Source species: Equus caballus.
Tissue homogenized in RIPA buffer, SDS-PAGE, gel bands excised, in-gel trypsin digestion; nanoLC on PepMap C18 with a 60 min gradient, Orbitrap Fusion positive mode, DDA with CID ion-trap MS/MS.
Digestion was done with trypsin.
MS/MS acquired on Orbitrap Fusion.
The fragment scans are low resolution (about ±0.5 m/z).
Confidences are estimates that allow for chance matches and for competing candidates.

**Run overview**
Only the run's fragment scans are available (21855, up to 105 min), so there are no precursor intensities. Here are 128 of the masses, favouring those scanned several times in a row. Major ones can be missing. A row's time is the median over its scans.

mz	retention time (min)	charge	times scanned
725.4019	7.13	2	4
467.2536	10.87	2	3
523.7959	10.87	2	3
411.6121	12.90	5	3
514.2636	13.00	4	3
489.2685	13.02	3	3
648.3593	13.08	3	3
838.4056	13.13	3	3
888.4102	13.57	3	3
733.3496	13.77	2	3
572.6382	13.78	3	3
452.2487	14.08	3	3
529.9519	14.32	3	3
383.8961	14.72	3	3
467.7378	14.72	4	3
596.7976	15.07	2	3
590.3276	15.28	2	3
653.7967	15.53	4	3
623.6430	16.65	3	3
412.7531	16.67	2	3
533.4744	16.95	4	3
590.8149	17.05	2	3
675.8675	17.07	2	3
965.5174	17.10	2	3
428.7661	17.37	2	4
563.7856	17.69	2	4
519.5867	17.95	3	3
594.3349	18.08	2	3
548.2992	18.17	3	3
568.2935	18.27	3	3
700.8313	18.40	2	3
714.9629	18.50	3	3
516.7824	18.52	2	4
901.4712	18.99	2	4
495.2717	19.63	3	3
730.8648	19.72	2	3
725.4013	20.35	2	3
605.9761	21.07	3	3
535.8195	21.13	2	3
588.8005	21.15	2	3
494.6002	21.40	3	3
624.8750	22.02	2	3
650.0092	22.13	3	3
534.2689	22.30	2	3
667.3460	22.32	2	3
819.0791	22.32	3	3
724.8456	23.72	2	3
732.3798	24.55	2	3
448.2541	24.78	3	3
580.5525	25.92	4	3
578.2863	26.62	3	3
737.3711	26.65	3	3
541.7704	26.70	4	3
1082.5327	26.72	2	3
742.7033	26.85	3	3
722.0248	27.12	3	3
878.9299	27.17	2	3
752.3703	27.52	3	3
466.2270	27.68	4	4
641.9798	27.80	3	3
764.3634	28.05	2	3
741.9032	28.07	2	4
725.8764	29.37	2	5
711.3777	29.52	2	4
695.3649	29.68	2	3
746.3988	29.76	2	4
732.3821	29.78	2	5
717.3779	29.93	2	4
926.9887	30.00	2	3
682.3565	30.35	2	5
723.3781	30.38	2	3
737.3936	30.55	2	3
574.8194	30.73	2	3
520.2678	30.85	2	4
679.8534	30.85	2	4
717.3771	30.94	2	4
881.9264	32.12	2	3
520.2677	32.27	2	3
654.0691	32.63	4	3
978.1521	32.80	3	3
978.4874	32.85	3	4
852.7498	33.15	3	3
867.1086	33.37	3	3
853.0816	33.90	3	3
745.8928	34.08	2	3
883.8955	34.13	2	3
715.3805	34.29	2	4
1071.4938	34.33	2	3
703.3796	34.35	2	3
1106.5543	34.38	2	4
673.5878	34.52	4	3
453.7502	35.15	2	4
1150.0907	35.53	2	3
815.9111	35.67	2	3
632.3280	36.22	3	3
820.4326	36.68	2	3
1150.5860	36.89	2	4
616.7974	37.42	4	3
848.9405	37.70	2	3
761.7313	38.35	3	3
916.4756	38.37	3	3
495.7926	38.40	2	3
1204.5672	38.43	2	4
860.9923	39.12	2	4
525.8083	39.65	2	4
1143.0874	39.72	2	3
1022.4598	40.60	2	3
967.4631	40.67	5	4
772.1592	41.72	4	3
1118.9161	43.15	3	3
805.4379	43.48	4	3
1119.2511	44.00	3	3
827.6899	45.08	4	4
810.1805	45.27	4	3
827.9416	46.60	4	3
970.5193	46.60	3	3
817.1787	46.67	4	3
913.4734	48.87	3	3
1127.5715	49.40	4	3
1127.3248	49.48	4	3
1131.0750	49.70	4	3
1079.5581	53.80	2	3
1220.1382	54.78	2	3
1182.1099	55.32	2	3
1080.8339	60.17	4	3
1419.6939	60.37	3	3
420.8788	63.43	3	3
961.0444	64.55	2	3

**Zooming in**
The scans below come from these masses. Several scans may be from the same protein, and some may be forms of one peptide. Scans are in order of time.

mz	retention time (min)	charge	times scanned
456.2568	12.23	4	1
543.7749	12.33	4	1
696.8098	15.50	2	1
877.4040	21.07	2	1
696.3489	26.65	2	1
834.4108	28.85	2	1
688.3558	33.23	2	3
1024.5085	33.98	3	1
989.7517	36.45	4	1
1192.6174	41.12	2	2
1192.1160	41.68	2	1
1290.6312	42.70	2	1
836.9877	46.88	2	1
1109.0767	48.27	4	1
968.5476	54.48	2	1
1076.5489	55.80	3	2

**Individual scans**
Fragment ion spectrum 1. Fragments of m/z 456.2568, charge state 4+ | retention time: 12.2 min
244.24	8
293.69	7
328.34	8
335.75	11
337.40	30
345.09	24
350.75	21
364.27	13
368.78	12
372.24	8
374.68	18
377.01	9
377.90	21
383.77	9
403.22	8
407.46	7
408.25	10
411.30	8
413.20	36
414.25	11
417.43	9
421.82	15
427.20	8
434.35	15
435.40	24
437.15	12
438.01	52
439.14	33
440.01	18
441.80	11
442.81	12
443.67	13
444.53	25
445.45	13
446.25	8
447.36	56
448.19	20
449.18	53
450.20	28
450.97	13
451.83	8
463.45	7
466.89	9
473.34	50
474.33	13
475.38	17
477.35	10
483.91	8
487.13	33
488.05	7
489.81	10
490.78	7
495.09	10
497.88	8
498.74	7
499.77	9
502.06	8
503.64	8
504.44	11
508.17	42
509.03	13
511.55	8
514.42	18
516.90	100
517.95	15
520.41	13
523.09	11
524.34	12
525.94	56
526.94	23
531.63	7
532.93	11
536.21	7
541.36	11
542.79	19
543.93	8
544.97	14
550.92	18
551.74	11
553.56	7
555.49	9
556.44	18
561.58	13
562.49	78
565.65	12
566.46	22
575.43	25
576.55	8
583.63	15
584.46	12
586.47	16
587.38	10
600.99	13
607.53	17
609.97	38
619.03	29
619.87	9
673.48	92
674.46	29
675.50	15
Fragment ions:
- y6 or y12(2+), 673.48
- y15(3+), 562.49
- b9(2+), 525.94
- y4, 473.34
- b11(3+), 413.20
- y13(3+), 487.13
- b11(2+), 619.03
- b10(2+), 575.43
- b8(2+), 475.38
- y5, 586.47
- y10(2+), 544.97
- y4+i, 474.33
- y3, 372.24
- y2, 244.24
- y5(2+), 293.69
Call: HPELKESQTVSITKPK - 99%

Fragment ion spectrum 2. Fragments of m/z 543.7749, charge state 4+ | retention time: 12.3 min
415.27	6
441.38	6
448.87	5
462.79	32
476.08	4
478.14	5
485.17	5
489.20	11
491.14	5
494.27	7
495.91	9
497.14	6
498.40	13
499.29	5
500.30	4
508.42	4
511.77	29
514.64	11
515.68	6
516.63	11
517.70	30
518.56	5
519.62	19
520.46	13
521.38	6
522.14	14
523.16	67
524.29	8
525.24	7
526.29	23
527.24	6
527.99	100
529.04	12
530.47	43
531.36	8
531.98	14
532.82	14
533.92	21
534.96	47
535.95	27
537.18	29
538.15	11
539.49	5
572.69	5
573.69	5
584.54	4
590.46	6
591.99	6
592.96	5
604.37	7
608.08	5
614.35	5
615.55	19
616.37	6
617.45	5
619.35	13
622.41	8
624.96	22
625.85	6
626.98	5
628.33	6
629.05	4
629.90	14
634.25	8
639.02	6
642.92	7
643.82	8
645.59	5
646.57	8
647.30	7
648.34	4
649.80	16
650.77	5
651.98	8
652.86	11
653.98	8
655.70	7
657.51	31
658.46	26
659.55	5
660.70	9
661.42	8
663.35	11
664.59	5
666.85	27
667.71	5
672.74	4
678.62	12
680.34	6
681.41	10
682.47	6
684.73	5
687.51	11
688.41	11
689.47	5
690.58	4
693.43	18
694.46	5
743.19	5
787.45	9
Fragment ions:
- b8(2+) or y11(3+), 462.79
- y10(2+), 624.96
- y11(2+), 693.43
- b12(2+), 678.62
- b6, 688.41
- b7, 787.45
- y5, 680.34
- b6+i, 689.47
Call: ERPAYAVHGNM(+15.99)LHYVKDR - 99%

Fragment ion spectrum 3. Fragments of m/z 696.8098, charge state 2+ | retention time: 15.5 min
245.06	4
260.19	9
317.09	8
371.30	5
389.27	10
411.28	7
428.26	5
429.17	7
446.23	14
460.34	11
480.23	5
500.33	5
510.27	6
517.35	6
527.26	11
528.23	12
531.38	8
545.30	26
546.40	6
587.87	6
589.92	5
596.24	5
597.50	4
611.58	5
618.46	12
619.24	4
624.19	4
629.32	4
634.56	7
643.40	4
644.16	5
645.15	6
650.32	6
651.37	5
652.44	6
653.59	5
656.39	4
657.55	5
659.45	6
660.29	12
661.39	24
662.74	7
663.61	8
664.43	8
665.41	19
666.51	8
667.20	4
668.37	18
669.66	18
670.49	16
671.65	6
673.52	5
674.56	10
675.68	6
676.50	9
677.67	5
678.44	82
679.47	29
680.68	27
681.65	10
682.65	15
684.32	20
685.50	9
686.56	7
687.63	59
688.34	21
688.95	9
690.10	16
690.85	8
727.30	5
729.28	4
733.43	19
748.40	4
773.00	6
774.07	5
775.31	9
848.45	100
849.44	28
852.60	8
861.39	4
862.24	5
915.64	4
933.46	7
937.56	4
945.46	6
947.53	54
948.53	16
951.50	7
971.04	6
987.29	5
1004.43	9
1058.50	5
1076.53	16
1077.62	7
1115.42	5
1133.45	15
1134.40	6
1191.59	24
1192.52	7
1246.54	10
Fragment ions:
- y8, 848.45
- parent-H2O(2+), 687.63
- y9, 947.53
- y8+i, 849.44
- b5, 545.30
- y11, 1191.59
- y7, 733.43
- y10, 1076.53
- y9+i, 948.53
- b11, 1133.45
- b4, 446.23
- y6, 618.46
- b5-NH3, 528.23
- b6, 660.29
- y4, 460.34
- b5-H2O, 527.26
- y3, 389.27
- b12, 1246.54
- b7, 775.31
- b10, 1004.43
- y2, 260.19
- b3, 317.09
- y5, 531.38
- y11+i, 1192.52
- b9, 933.46
- b4-NH3, 429.17
- y10+i, 1077.62
- b11+i, 1134.40
- a5, 517.35
- b5+i, 546.40
- y3-H2O, 371.30
- y10-H2O, 1058.50
- b4-H2O, 428.26
- b11-H2O, 1115.42
Call: SNDEVDDSAAELK - 99%

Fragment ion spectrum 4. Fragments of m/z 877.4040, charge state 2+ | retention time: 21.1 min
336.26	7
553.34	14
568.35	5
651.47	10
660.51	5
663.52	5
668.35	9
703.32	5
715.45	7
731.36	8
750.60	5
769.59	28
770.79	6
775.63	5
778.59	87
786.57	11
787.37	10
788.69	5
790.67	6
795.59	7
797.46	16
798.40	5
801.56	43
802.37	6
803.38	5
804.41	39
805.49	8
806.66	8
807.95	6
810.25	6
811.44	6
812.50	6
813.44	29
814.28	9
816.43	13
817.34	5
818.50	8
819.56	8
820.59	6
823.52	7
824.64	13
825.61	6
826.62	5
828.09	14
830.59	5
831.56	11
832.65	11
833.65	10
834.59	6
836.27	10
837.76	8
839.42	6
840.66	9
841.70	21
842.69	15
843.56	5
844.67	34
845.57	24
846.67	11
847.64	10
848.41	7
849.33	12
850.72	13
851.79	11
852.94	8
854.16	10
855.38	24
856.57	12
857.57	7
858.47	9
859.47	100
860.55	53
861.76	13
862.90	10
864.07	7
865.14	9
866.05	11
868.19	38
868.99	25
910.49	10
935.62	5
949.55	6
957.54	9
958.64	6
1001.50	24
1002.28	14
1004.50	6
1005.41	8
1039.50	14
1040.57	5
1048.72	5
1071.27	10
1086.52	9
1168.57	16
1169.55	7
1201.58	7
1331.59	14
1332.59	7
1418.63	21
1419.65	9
Fragment ions:
- y12(2+), 778.59
- parent-H2O(2+), 868.19
- y11, 1418.63
- y6, 797.46
- y9, 1168.57
- y13(2+), 828.09
- y8, 1039.50
- y10, 1331.59
- y4, 553.34
- a7, 816.43
- y7, 910.49
- y5, 668.35
- y11+i, 1419.65
- b8, 957.54
- b9, 1086.52
- y9+i, 1169.55
- b3, 336.26
- y10+i, 1332.59
- b6, 715.45
- b10, 1201.58
- b8+i, 958.64
- y6+i, 798.40
- b5-H2O, 568.35
- y8+i, 1040.57
Call: VVHSYEELEDNYTR - 99%

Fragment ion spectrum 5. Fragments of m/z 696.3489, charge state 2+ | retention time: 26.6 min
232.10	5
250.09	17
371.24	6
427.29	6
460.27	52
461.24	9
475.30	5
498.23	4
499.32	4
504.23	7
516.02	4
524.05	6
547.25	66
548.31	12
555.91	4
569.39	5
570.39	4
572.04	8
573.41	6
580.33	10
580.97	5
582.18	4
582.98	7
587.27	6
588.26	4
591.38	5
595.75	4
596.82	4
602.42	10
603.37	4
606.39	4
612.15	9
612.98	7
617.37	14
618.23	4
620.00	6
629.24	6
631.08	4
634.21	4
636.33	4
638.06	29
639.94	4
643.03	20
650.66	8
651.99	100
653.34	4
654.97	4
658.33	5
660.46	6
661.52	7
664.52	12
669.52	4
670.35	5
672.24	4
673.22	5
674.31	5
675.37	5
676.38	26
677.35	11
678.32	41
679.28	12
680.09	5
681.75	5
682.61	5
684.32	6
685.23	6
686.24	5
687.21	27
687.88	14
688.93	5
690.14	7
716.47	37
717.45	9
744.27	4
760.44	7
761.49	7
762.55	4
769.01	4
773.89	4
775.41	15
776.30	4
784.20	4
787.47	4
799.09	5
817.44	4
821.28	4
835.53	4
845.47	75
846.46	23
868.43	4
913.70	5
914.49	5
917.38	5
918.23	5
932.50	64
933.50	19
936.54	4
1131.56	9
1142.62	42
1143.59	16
Fragment ions:
- b11(2+), 651.99
- b7, 845.47
- y5, 547.25
- b8, 932.50
- y4, 460.27
- b10, 1142.62
- b6, 716.47
- parent-H2O(2+), 687.21
- y6, 676.38
- b7+i, 846.46
- b8+i, 933.50
- y2, 250.09
- b10+i, 1143.59
- y7, 775.41
- b5, 617.37
- y5+i, 548.31
- y6+i, 677.35
- y10, 1131.56
- b6+i, 717.45
- y4+i, 461.24
- b10(2+), 572.04
- b4, 504.23
- y2-H2O, 232.10
- y6-H2O, 658.33
- b5+i, 618.23
- y7+i, 776.30
Call: LM(+15.99)DKIVESPLC(+57.02)A - 99%

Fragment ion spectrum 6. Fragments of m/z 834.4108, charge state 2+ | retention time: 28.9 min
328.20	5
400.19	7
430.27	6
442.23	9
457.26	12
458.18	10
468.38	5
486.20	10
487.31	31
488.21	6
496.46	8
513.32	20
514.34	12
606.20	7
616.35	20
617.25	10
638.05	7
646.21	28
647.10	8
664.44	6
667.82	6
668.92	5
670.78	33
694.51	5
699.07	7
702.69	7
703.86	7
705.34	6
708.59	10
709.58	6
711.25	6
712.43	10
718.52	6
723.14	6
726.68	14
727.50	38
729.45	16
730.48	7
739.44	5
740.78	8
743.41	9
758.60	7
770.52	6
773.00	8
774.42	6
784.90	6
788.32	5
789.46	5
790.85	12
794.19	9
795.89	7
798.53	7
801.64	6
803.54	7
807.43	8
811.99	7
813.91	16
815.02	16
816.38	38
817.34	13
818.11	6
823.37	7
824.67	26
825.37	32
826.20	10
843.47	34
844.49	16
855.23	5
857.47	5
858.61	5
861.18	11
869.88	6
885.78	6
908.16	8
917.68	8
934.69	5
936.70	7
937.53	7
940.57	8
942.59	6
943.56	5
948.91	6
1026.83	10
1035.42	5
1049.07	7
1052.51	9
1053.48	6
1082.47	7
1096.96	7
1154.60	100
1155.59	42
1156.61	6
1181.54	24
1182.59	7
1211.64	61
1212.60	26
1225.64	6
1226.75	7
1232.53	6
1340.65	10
Fragment ions: nothing assigned
Call: no confident match

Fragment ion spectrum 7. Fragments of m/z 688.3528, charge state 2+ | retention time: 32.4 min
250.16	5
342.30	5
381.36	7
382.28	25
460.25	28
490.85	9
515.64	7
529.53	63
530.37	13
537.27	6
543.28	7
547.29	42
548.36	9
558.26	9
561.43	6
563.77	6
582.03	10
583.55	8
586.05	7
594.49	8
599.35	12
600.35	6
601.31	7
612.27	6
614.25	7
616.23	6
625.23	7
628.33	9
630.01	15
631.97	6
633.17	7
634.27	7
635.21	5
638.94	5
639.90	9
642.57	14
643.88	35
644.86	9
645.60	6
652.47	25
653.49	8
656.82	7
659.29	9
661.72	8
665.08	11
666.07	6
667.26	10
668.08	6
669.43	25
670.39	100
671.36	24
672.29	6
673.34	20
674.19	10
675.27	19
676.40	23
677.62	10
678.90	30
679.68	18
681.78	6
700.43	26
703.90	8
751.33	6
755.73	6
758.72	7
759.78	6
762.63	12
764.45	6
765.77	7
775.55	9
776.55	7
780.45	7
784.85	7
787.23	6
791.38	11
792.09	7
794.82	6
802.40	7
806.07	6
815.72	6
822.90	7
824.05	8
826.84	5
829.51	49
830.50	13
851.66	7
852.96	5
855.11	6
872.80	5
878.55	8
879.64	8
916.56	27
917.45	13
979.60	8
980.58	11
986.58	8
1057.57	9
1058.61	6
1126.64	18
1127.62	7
Compared with scan 5, the neutral mass is about 15.99 Da lighter. Recurring here: that scan's y2, y4, y5, y6 and y7. Shifted by that mass: that scan's b5 to 601.31, b6 to 700.43, b7 to 829.51, b8 to 916.56, b10 to 1126.64.
Fragment ions:
- b7, 829.51
- y5, 547.29
- b11(2+), 643.88
- parent-H2O(2+), 678.90
- y4, 460.25
- b8, 916.56
- b6, 700.43
- y6, 676.40
- b10, 1126.64
- b8+i, 917.45
- b7+i, 830.50
- y5+i, 548.36
- y7, 775.55
- b5, 601.31
- b10+i, 1127.62
- y2, 250.16
Call: LMDKIVESPLC(+57.02)A - 99%

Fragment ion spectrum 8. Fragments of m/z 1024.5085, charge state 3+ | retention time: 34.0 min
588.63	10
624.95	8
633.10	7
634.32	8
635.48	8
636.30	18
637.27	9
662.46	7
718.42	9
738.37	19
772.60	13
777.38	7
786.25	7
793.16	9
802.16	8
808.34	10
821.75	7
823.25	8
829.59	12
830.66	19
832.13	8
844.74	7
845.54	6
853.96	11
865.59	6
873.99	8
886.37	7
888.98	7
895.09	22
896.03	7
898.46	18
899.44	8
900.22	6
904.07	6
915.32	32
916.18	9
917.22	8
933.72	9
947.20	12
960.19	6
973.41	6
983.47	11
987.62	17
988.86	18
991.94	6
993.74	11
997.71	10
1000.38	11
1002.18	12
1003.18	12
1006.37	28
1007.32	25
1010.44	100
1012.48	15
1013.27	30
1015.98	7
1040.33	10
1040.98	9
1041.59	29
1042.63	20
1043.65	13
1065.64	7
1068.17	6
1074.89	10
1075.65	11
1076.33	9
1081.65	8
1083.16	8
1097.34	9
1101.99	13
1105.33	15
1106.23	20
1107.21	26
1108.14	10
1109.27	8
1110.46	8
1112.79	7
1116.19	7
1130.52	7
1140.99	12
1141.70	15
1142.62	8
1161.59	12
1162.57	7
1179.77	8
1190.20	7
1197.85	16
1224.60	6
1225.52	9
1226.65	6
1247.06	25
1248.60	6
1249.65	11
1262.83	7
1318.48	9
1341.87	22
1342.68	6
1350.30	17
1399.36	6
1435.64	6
Fragment ions:
- y17(2+), 915.32
- y8, 987.62
- b24(2+), 1350.30
- y22(2+), 1197.85
- y20(2+), 1105.33
- y6, 772.60
- y21(2+) or b21-H2O(2+), 1140.99
- y10, 1161.59
- b10-NH3, 1225.52
- y19(2+), 1040.98
- y24(2+), 1318.48
- y11(2+), 624.95
- y7, 886.37
- y10+i, 1162.57
- b10-H2O, 1224.60
- y11, 1248.60
- b8-NH3, 973.41
- b10-NH3+i, 1226.65
- b12-NH3, 1435.64
Call: QFC(+57.02)LQNAQHDPLLTGVSSSTNPFRPQK at M+1 - 80%; else something else - 20%

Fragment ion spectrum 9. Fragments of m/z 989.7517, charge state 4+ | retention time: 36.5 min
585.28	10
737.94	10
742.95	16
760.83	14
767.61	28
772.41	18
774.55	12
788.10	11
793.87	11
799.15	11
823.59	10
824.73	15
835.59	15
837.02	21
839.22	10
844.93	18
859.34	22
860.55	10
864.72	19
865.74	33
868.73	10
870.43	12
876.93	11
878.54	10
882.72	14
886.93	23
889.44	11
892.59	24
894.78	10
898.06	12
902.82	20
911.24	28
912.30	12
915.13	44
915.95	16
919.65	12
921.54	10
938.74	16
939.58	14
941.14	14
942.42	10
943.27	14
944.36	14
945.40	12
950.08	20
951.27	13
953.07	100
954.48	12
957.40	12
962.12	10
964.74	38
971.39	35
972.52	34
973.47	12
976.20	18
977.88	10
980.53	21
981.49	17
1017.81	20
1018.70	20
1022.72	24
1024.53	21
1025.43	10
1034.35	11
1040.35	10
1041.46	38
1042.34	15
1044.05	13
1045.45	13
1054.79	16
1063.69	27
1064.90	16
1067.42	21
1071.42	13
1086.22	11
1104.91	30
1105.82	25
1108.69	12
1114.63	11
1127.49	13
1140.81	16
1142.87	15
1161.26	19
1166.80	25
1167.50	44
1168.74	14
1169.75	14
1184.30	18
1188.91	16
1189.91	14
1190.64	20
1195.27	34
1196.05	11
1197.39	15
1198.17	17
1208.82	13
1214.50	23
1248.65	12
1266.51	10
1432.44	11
Fragment ions:
- y17(2+), 915.13
- y19(2+), 1041.46
- b33(3+), 1195.27
- y6, 772.41
- y22(2+), 1198.17
- y21(2+), 1140.81
- y11, 1248.65
Call: VSQAAADLKQFC(+57.02)LQN(+0.98)AQHDPLLTGVSSSTNPFRPQK at M+1 - 45%; else VSQAAADLKQFC(+57.02)LQNAQHDPLLTGVSSSTNPFRPQK at M+2 - 15%; else VSQAAADLKQFC(+57.02)LQNAQ(+0.98)HDPLLTGVSSSTNPFRPQK at M+1 - 5%; else VSQAAADLKQFC(+57.02)LQ(+0.98)NAQHDPLLTGVSSSTNPFRPQK at M+1 - 5%; else something else - 30%
Either deamidation, or the instrument picked a heavier isotope.

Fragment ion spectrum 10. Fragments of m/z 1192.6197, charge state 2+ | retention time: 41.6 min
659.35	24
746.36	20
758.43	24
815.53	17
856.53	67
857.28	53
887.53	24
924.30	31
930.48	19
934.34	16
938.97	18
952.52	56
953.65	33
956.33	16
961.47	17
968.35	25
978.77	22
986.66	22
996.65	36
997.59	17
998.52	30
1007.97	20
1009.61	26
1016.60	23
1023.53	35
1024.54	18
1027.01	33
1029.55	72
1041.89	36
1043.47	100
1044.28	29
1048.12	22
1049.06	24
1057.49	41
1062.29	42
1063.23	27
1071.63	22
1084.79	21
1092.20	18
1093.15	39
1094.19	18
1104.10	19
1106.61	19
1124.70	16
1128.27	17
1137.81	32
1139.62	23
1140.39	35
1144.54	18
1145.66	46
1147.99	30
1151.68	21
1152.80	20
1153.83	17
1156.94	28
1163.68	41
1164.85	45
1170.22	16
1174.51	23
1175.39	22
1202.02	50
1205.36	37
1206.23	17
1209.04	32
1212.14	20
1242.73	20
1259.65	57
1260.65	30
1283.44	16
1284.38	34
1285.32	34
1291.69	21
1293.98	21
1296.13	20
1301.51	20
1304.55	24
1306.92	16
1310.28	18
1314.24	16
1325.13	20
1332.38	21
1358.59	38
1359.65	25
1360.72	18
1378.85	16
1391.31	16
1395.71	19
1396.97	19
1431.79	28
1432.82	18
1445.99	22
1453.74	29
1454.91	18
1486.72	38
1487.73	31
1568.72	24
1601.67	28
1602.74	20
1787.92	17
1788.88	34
Fragment ions:
- y7, 952.52
- y8, 1023.53
- y7+i, 953.65
- y13, 1453.74
- b14, 1431.79
- y14, 1568.72
- b8, 930.48
- b14+i, 1432.82
- y13+i, 1454.91
- y8+i, 1024.54
- b17-NH3, 1787.92
- y20(2+), 1128.27
- b7, 815.53
Call: KDVVFLIDGSQSAAPEFQYIR at M+1 - 80%; else something else - 20%

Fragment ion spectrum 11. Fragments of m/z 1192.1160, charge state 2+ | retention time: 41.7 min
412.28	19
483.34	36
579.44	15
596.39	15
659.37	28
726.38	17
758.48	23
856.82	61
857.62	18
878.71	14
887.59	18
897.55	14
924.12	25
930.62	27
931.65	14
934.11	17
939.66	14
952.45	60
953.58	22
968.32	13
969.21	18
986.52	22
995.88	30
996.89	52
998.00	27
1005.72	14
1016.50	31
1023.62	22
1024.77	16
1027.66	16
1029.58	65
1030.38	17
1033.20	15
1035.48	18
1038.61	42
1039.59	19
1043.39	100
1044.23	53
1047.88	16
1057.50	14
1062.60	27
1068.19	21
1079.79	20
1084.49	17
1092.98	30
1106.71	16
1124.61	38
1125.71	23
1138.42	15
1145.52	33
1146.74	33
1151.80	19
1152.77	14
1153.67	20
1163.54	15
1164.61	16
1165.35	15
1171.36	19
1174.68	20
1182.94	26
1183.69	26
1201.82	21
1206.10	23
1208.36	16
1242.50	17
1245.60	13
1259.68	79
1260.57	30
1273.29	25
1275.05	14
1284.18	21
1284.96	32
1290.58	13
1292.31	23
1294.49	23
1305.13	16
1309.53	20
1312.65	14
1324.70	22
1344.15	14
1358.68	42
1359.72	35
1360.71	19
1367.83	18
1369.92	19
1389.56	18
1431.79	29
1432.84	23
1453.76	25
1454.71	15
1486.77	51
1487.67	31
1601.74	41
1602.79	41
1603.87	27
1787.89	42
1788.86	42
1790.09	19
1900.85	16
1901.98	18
Fragment ions:
- y7, 952.45
- b17-NH3+i, 1788.86
- b17-NH3, 1787.89
- b14, 1431.79
- b8, 930.62
- y13, 1453.76
- b14+i, 1432.84
- y7+i, 953.58
- y8, 1023.62
- y11, 1309.53
- y5, 726.38
- y8+i, 1024.77
- y10-NH3, 1164.61
- y10-H2O, 1163.54
- y13+i, 1454.71
- y4, 579.44
- b8+i, 931.65
- b10-NH3, 1057.50
Call: KDVVFLIDGSQSAAPEFQYIR - 90%

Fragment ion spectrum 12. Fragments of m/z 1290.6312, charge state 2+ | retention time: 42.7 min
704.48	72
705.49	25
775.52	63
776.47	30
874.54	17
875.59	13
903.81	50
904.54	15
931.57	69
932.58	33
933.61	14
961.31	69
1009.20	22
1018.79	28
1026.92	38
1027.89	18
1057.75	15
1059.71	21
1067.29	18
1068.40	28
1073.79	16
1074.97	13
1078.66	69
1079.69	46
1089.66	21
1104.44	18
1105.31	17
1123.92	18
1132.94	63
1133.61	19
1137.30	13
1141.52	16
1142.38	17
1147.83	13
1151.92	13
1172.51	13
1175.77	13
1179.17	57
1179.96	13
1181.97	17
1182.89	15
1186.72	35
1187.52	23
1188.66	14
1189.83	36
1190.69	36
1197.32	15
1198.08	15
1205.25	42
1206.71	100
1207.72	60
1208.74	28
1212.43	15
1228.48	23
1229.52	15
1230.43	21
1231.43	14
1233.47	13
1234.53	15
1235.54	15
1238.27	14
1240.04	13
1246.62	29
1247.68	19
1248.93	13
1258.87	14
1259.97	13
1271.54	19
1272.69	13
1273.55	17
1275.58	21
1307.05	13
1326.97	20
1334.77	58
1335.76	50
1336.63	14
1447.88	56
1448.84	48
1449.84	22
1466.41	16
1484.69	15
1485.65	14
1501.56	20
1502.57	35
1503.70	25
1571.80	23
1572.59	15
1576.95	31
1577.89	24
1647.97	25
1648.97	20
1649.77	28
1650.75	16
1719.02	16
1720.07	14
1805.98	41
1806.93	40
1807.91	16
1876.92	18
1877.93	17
Relative to scan 3, this peptide measures about 1187.64 Da heavier. Shared peaks include that scan's b11 and b12. Shifted by that mass: that scan's y2 to 1447.88 (y13 here), y3 to 1576.95 (y14 here), y4 to 1647.97 (y15 here), y5 to 1719.02 (y16 here), y6 to 1805.98 (y17 here).
Fragment ions:
- y11, 1206.71
- y6, 704.48
- y9, 931.57
- y18(2+), 961.31
- y10, 1078.66
- y21(2+), 1132.94
- y7, 775.52
- y11+i, 1207.72
- y12, 1334.77
- y13, 1447.88
- y12+i, 1335.76
- y13+i, 1448.84
- y10+i, 1079.69
- y17, 1805.98
- y17+i, 1806.93
- b14, 1502.57
- y9+i, 932.58
- y14, 1576.95
- y7+i, 776.47
- b12, 1246.62
- y19(2+), 1018.79
- b15, 1649.77
- y15, 1647.97
- y6+i, 705.49
- b14+i, 1503.70
- y14+i, 1577.89
- b12-H2O, 1228.48
- y15+i, 1648.97
- b11, 1133.61
- b12+i, 1247.68
- b18, 1876.92
- b18+i, 1877.93
- y8, 874.54
- b15+i, 1650.75
- y16, 1719.02
- b14-H2O, 1484.69
- y16+i, 1720.07
Call: SNDEVDDSAAELKQFGVAPFTIAR - 99%

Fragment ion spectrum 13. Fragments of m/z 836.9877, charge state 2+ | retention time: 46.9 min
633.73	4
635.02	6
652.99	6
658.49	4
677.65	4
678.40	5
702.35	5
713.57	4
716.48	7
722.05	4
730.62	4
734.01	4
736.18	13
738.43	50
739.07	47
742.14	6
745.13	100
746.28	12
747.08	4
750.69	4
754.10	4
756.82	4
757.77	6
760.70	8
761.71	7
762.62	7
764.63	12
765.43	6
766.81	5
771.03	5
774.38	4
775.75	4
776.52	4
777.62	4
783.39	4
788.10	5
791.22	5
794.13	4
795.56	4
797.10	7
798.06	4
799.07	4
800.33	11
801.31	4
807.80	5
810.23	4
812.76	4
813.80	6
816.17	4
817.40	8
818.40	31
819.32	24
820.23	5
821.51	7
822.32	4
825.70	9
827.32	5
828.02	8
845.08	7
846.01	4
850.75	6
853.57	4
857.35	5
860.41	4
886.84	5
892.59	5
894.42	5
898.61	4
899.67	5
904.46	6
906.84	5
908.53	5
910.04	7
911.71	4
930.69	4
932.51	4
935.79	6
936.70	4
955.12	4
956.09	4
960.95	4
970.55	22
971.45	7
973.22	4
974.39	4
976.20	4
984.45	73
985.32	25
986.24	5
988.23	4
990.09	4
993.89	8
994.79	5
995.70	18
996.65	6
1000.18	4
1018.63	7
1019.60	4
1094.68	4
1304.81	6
Fragment ions:
- y14(2+), 745.13
- y9, 995.70
- y14-H2O(2+), 736.18
- y6, 764.63
- parent-H2O(2+), 828.02
- y7, 821.51
- y9+i, 996.65
- y7+i, 822.32
Call: IAPSPIVSSGPFLFIK - 90%

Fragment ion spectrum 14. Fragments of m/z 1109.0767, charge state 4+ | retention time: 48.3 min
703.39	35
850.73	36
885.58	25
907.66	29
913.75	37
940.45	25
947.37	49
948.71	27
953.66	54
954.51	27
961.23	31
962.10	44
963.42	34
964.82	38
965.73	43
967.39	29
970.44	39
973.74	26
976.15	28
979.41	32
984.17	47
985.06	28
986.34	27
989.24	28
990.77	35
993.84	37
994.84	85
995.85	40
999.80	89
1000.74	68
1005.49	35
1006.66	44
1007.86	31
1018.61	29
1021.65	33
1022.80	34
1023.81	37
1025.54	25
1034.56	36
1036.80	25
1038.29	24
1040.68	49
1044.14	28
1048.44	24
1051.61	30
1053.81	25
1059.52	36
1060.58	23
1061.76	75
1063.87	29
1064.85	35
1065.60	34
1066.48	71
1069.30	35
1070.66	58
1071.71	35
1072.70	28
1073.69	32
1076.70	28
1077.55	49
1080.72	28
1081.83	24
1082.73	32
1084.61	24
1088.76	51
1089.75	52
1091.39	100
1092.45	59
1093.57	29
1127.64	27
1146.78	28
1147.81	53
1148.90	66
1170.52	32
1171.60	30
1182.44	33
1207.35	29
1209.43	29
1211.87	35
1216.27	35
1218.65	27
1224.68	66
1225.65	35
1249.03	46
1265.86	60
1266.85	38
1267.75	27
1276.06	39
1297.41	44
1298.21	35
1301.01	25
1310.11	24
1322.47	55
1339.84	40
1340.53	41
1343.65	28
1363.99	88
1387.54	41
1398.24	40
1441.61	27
Fragment ions: nothing assigned
Call: no reliable match

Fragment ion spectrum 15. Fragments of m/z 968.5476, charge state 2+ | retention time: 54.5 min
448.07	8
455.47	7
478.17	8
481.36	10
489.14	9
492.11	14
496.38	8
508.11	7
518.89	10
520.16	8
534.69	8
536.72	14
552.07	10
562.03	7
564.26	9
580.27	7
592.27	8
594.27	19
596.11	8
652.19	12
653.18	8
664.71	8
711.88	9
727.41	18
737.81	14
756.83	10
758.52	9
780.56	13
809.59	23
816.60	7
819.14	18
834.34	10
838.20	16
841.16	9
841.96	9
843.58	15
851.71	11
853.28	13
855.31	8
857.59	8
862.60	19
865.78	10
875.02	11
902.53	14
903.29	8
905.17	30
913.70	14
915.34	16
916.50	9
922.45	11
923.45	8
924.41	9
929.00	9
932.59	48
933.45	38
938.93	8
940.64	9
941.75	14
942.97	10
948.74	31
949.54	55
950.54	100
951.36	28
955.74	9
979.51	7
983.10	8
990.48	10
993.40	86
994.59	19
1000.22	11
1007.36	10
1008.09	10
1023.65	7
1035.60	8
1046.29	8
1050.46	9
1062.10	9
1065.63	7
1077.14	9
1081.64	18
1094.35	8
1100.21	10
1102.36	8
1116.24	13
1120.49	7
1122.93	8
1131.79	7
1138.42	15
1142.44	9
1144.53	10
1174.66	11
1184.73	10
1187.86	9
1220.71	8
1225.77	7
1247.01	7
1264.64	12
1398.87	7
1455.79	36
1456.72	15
Fragment ions:
- b10-H2O or y9-H2O, 950.54
- y14, 1455.79
- y10, 1081.64
- y7, 727.41
- y14+i, 1456.72
- b5, 481.36
- y13, 1398.87
Call: GPNIVGPYGLLQPIADALK - 90%

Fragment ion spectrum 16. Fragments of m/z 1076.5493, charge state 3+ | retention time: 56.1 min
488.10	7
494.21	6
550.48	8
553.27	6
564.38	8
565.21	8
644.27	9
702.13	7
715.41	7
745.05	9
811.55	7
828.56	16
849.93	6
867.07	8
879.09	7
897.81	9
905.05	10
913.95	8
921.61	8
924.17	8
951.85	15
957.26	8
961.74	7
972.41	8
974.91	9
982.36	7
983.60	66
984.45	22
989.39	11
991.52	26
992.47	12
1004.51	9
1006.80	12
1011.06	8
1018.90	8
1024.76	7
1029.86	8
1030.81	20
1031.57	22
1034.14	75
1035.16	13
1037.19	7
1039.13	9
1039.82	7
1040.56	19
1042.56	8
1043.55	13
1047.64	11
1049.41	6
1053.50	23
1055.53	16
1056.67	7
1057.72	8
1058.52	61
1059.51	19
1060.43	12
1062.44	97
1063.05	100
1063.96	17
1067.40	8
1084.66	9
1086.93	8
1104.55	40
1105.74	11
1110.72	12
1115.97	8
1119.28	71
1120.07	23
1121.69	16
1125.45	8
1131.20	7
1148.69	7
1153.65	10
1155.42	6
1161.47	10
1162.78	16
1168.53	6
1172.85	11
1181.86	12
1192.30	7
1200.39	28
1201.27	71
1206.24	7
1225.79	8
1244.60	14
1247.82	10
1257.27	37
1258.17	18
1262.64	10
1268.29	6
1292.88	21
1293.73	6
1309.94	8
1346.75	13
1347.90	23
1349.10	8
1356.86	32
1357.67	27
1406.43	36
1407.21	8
Fragment ions:
- y20(2+), 1062.44
- y19(2+), 1034.14
- y21(2+), 1119.28
- y18(2+), 983.60
- b10, 1104.55
- y23(2+), 1257.27
- y26(2+), 1406.43
- y25(2+), 1356.86
- b9, 991.52
- y24(2+), 1292.88
- b8, 828.56
- b12-H2O, 1244.60
- b9+i, 992.47
- b10+i, 1105.74
- b11, 1161.47
- y25(3+), 905.05
- b12, 1262.64
- b17(2+), 897.81
- b6, 644.27
- b7, 715.41
- b22(2+), 1131.20
Call: FVGIVQALYLGTPASFEAAVEPFKPDADM(+15.99)K - 90%

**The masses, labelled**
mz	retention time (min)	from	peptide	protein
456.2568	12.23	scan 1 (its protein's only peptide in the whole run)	HPELKESQTVSITKPK	Ig-like domain-containing protein (A0A9L0SDG9) (rests on one peptide)
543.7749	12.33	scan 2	ERPAYAVHGNM(+15.99)LHYVKDR	COPA
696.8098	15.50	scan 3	SNDEVDDSAAELK	COL6A3
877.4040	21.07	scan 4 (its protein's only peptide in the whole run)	VVHSYEELEDNYTR	Pyruvate carboxylase (A0A5F5PVH8) (rests on one peptide)
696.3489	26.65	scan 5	LM(+15.99)DKIVESPLC(+57.02)A	SCGB1A1A
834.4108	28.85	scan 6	unlabelled	-
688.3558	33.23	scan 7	LMDKIVESPLC(+57.02)A	SCGB1A1A
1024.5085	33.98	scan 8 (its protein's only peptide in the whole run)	QFC(+57.02)LQNAQHDPLLTGVSSSTNPFRPQK at M+1 (uncertain)	Guanine nucleotide-binding protein subunit gamma (A0A9L0SLU1), if the peptide is right (rests on one peptide)
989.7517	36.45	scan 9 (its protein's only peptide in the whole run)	VSQAAADLKQFC(+57.02)LQN(+0.98)AQHDPLLTGVSSSTNPFRPQK at M+1 (only a guess)	Guanine nucleotide-binding protein subunit gamma (A0A9L0SLU1), if the peptide is right (rests on one peptide)
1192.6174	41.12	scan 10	KDVVFLIDGSQSAAPEFQYIR at M+1 (uncertain)	COL6A3, if the peptide is right
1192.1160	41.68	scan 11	KDVVFLIDGSQSAAPEFQYIR	COL6A3
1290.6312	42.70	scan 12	SNDEVDDSAAELKQFGVAPFTIAR	COL6A3
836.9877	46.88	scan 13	IAPSPIVSSGPFLFIK	NRP1
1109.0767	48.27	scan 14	unlabelled	-
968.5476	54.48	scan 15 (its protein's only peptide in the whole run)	GPNIVGPYGLLQPIADALK	MT-ND1 (rests on one peptide)
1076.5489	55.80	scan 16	FVGIVQALYLGTPASFEAAVEPFKPDADM(+15.99)K	a variant or close relative of SCGB1A1A

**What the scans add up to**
- Scans 3, 11 and 12: 3 peptides of Collagen alpha-3(VI) chain (COL6A3, A0A5F5PTP6). These scans cover residues 1338-1358 and 1454-1477 of its 3273 residues. Scan 10 may belong here too.
- Scans 5, 7 and 16: 2 peptides of Uteroglobin (SCGB1A1A, I1VZ96) or of its close relatives.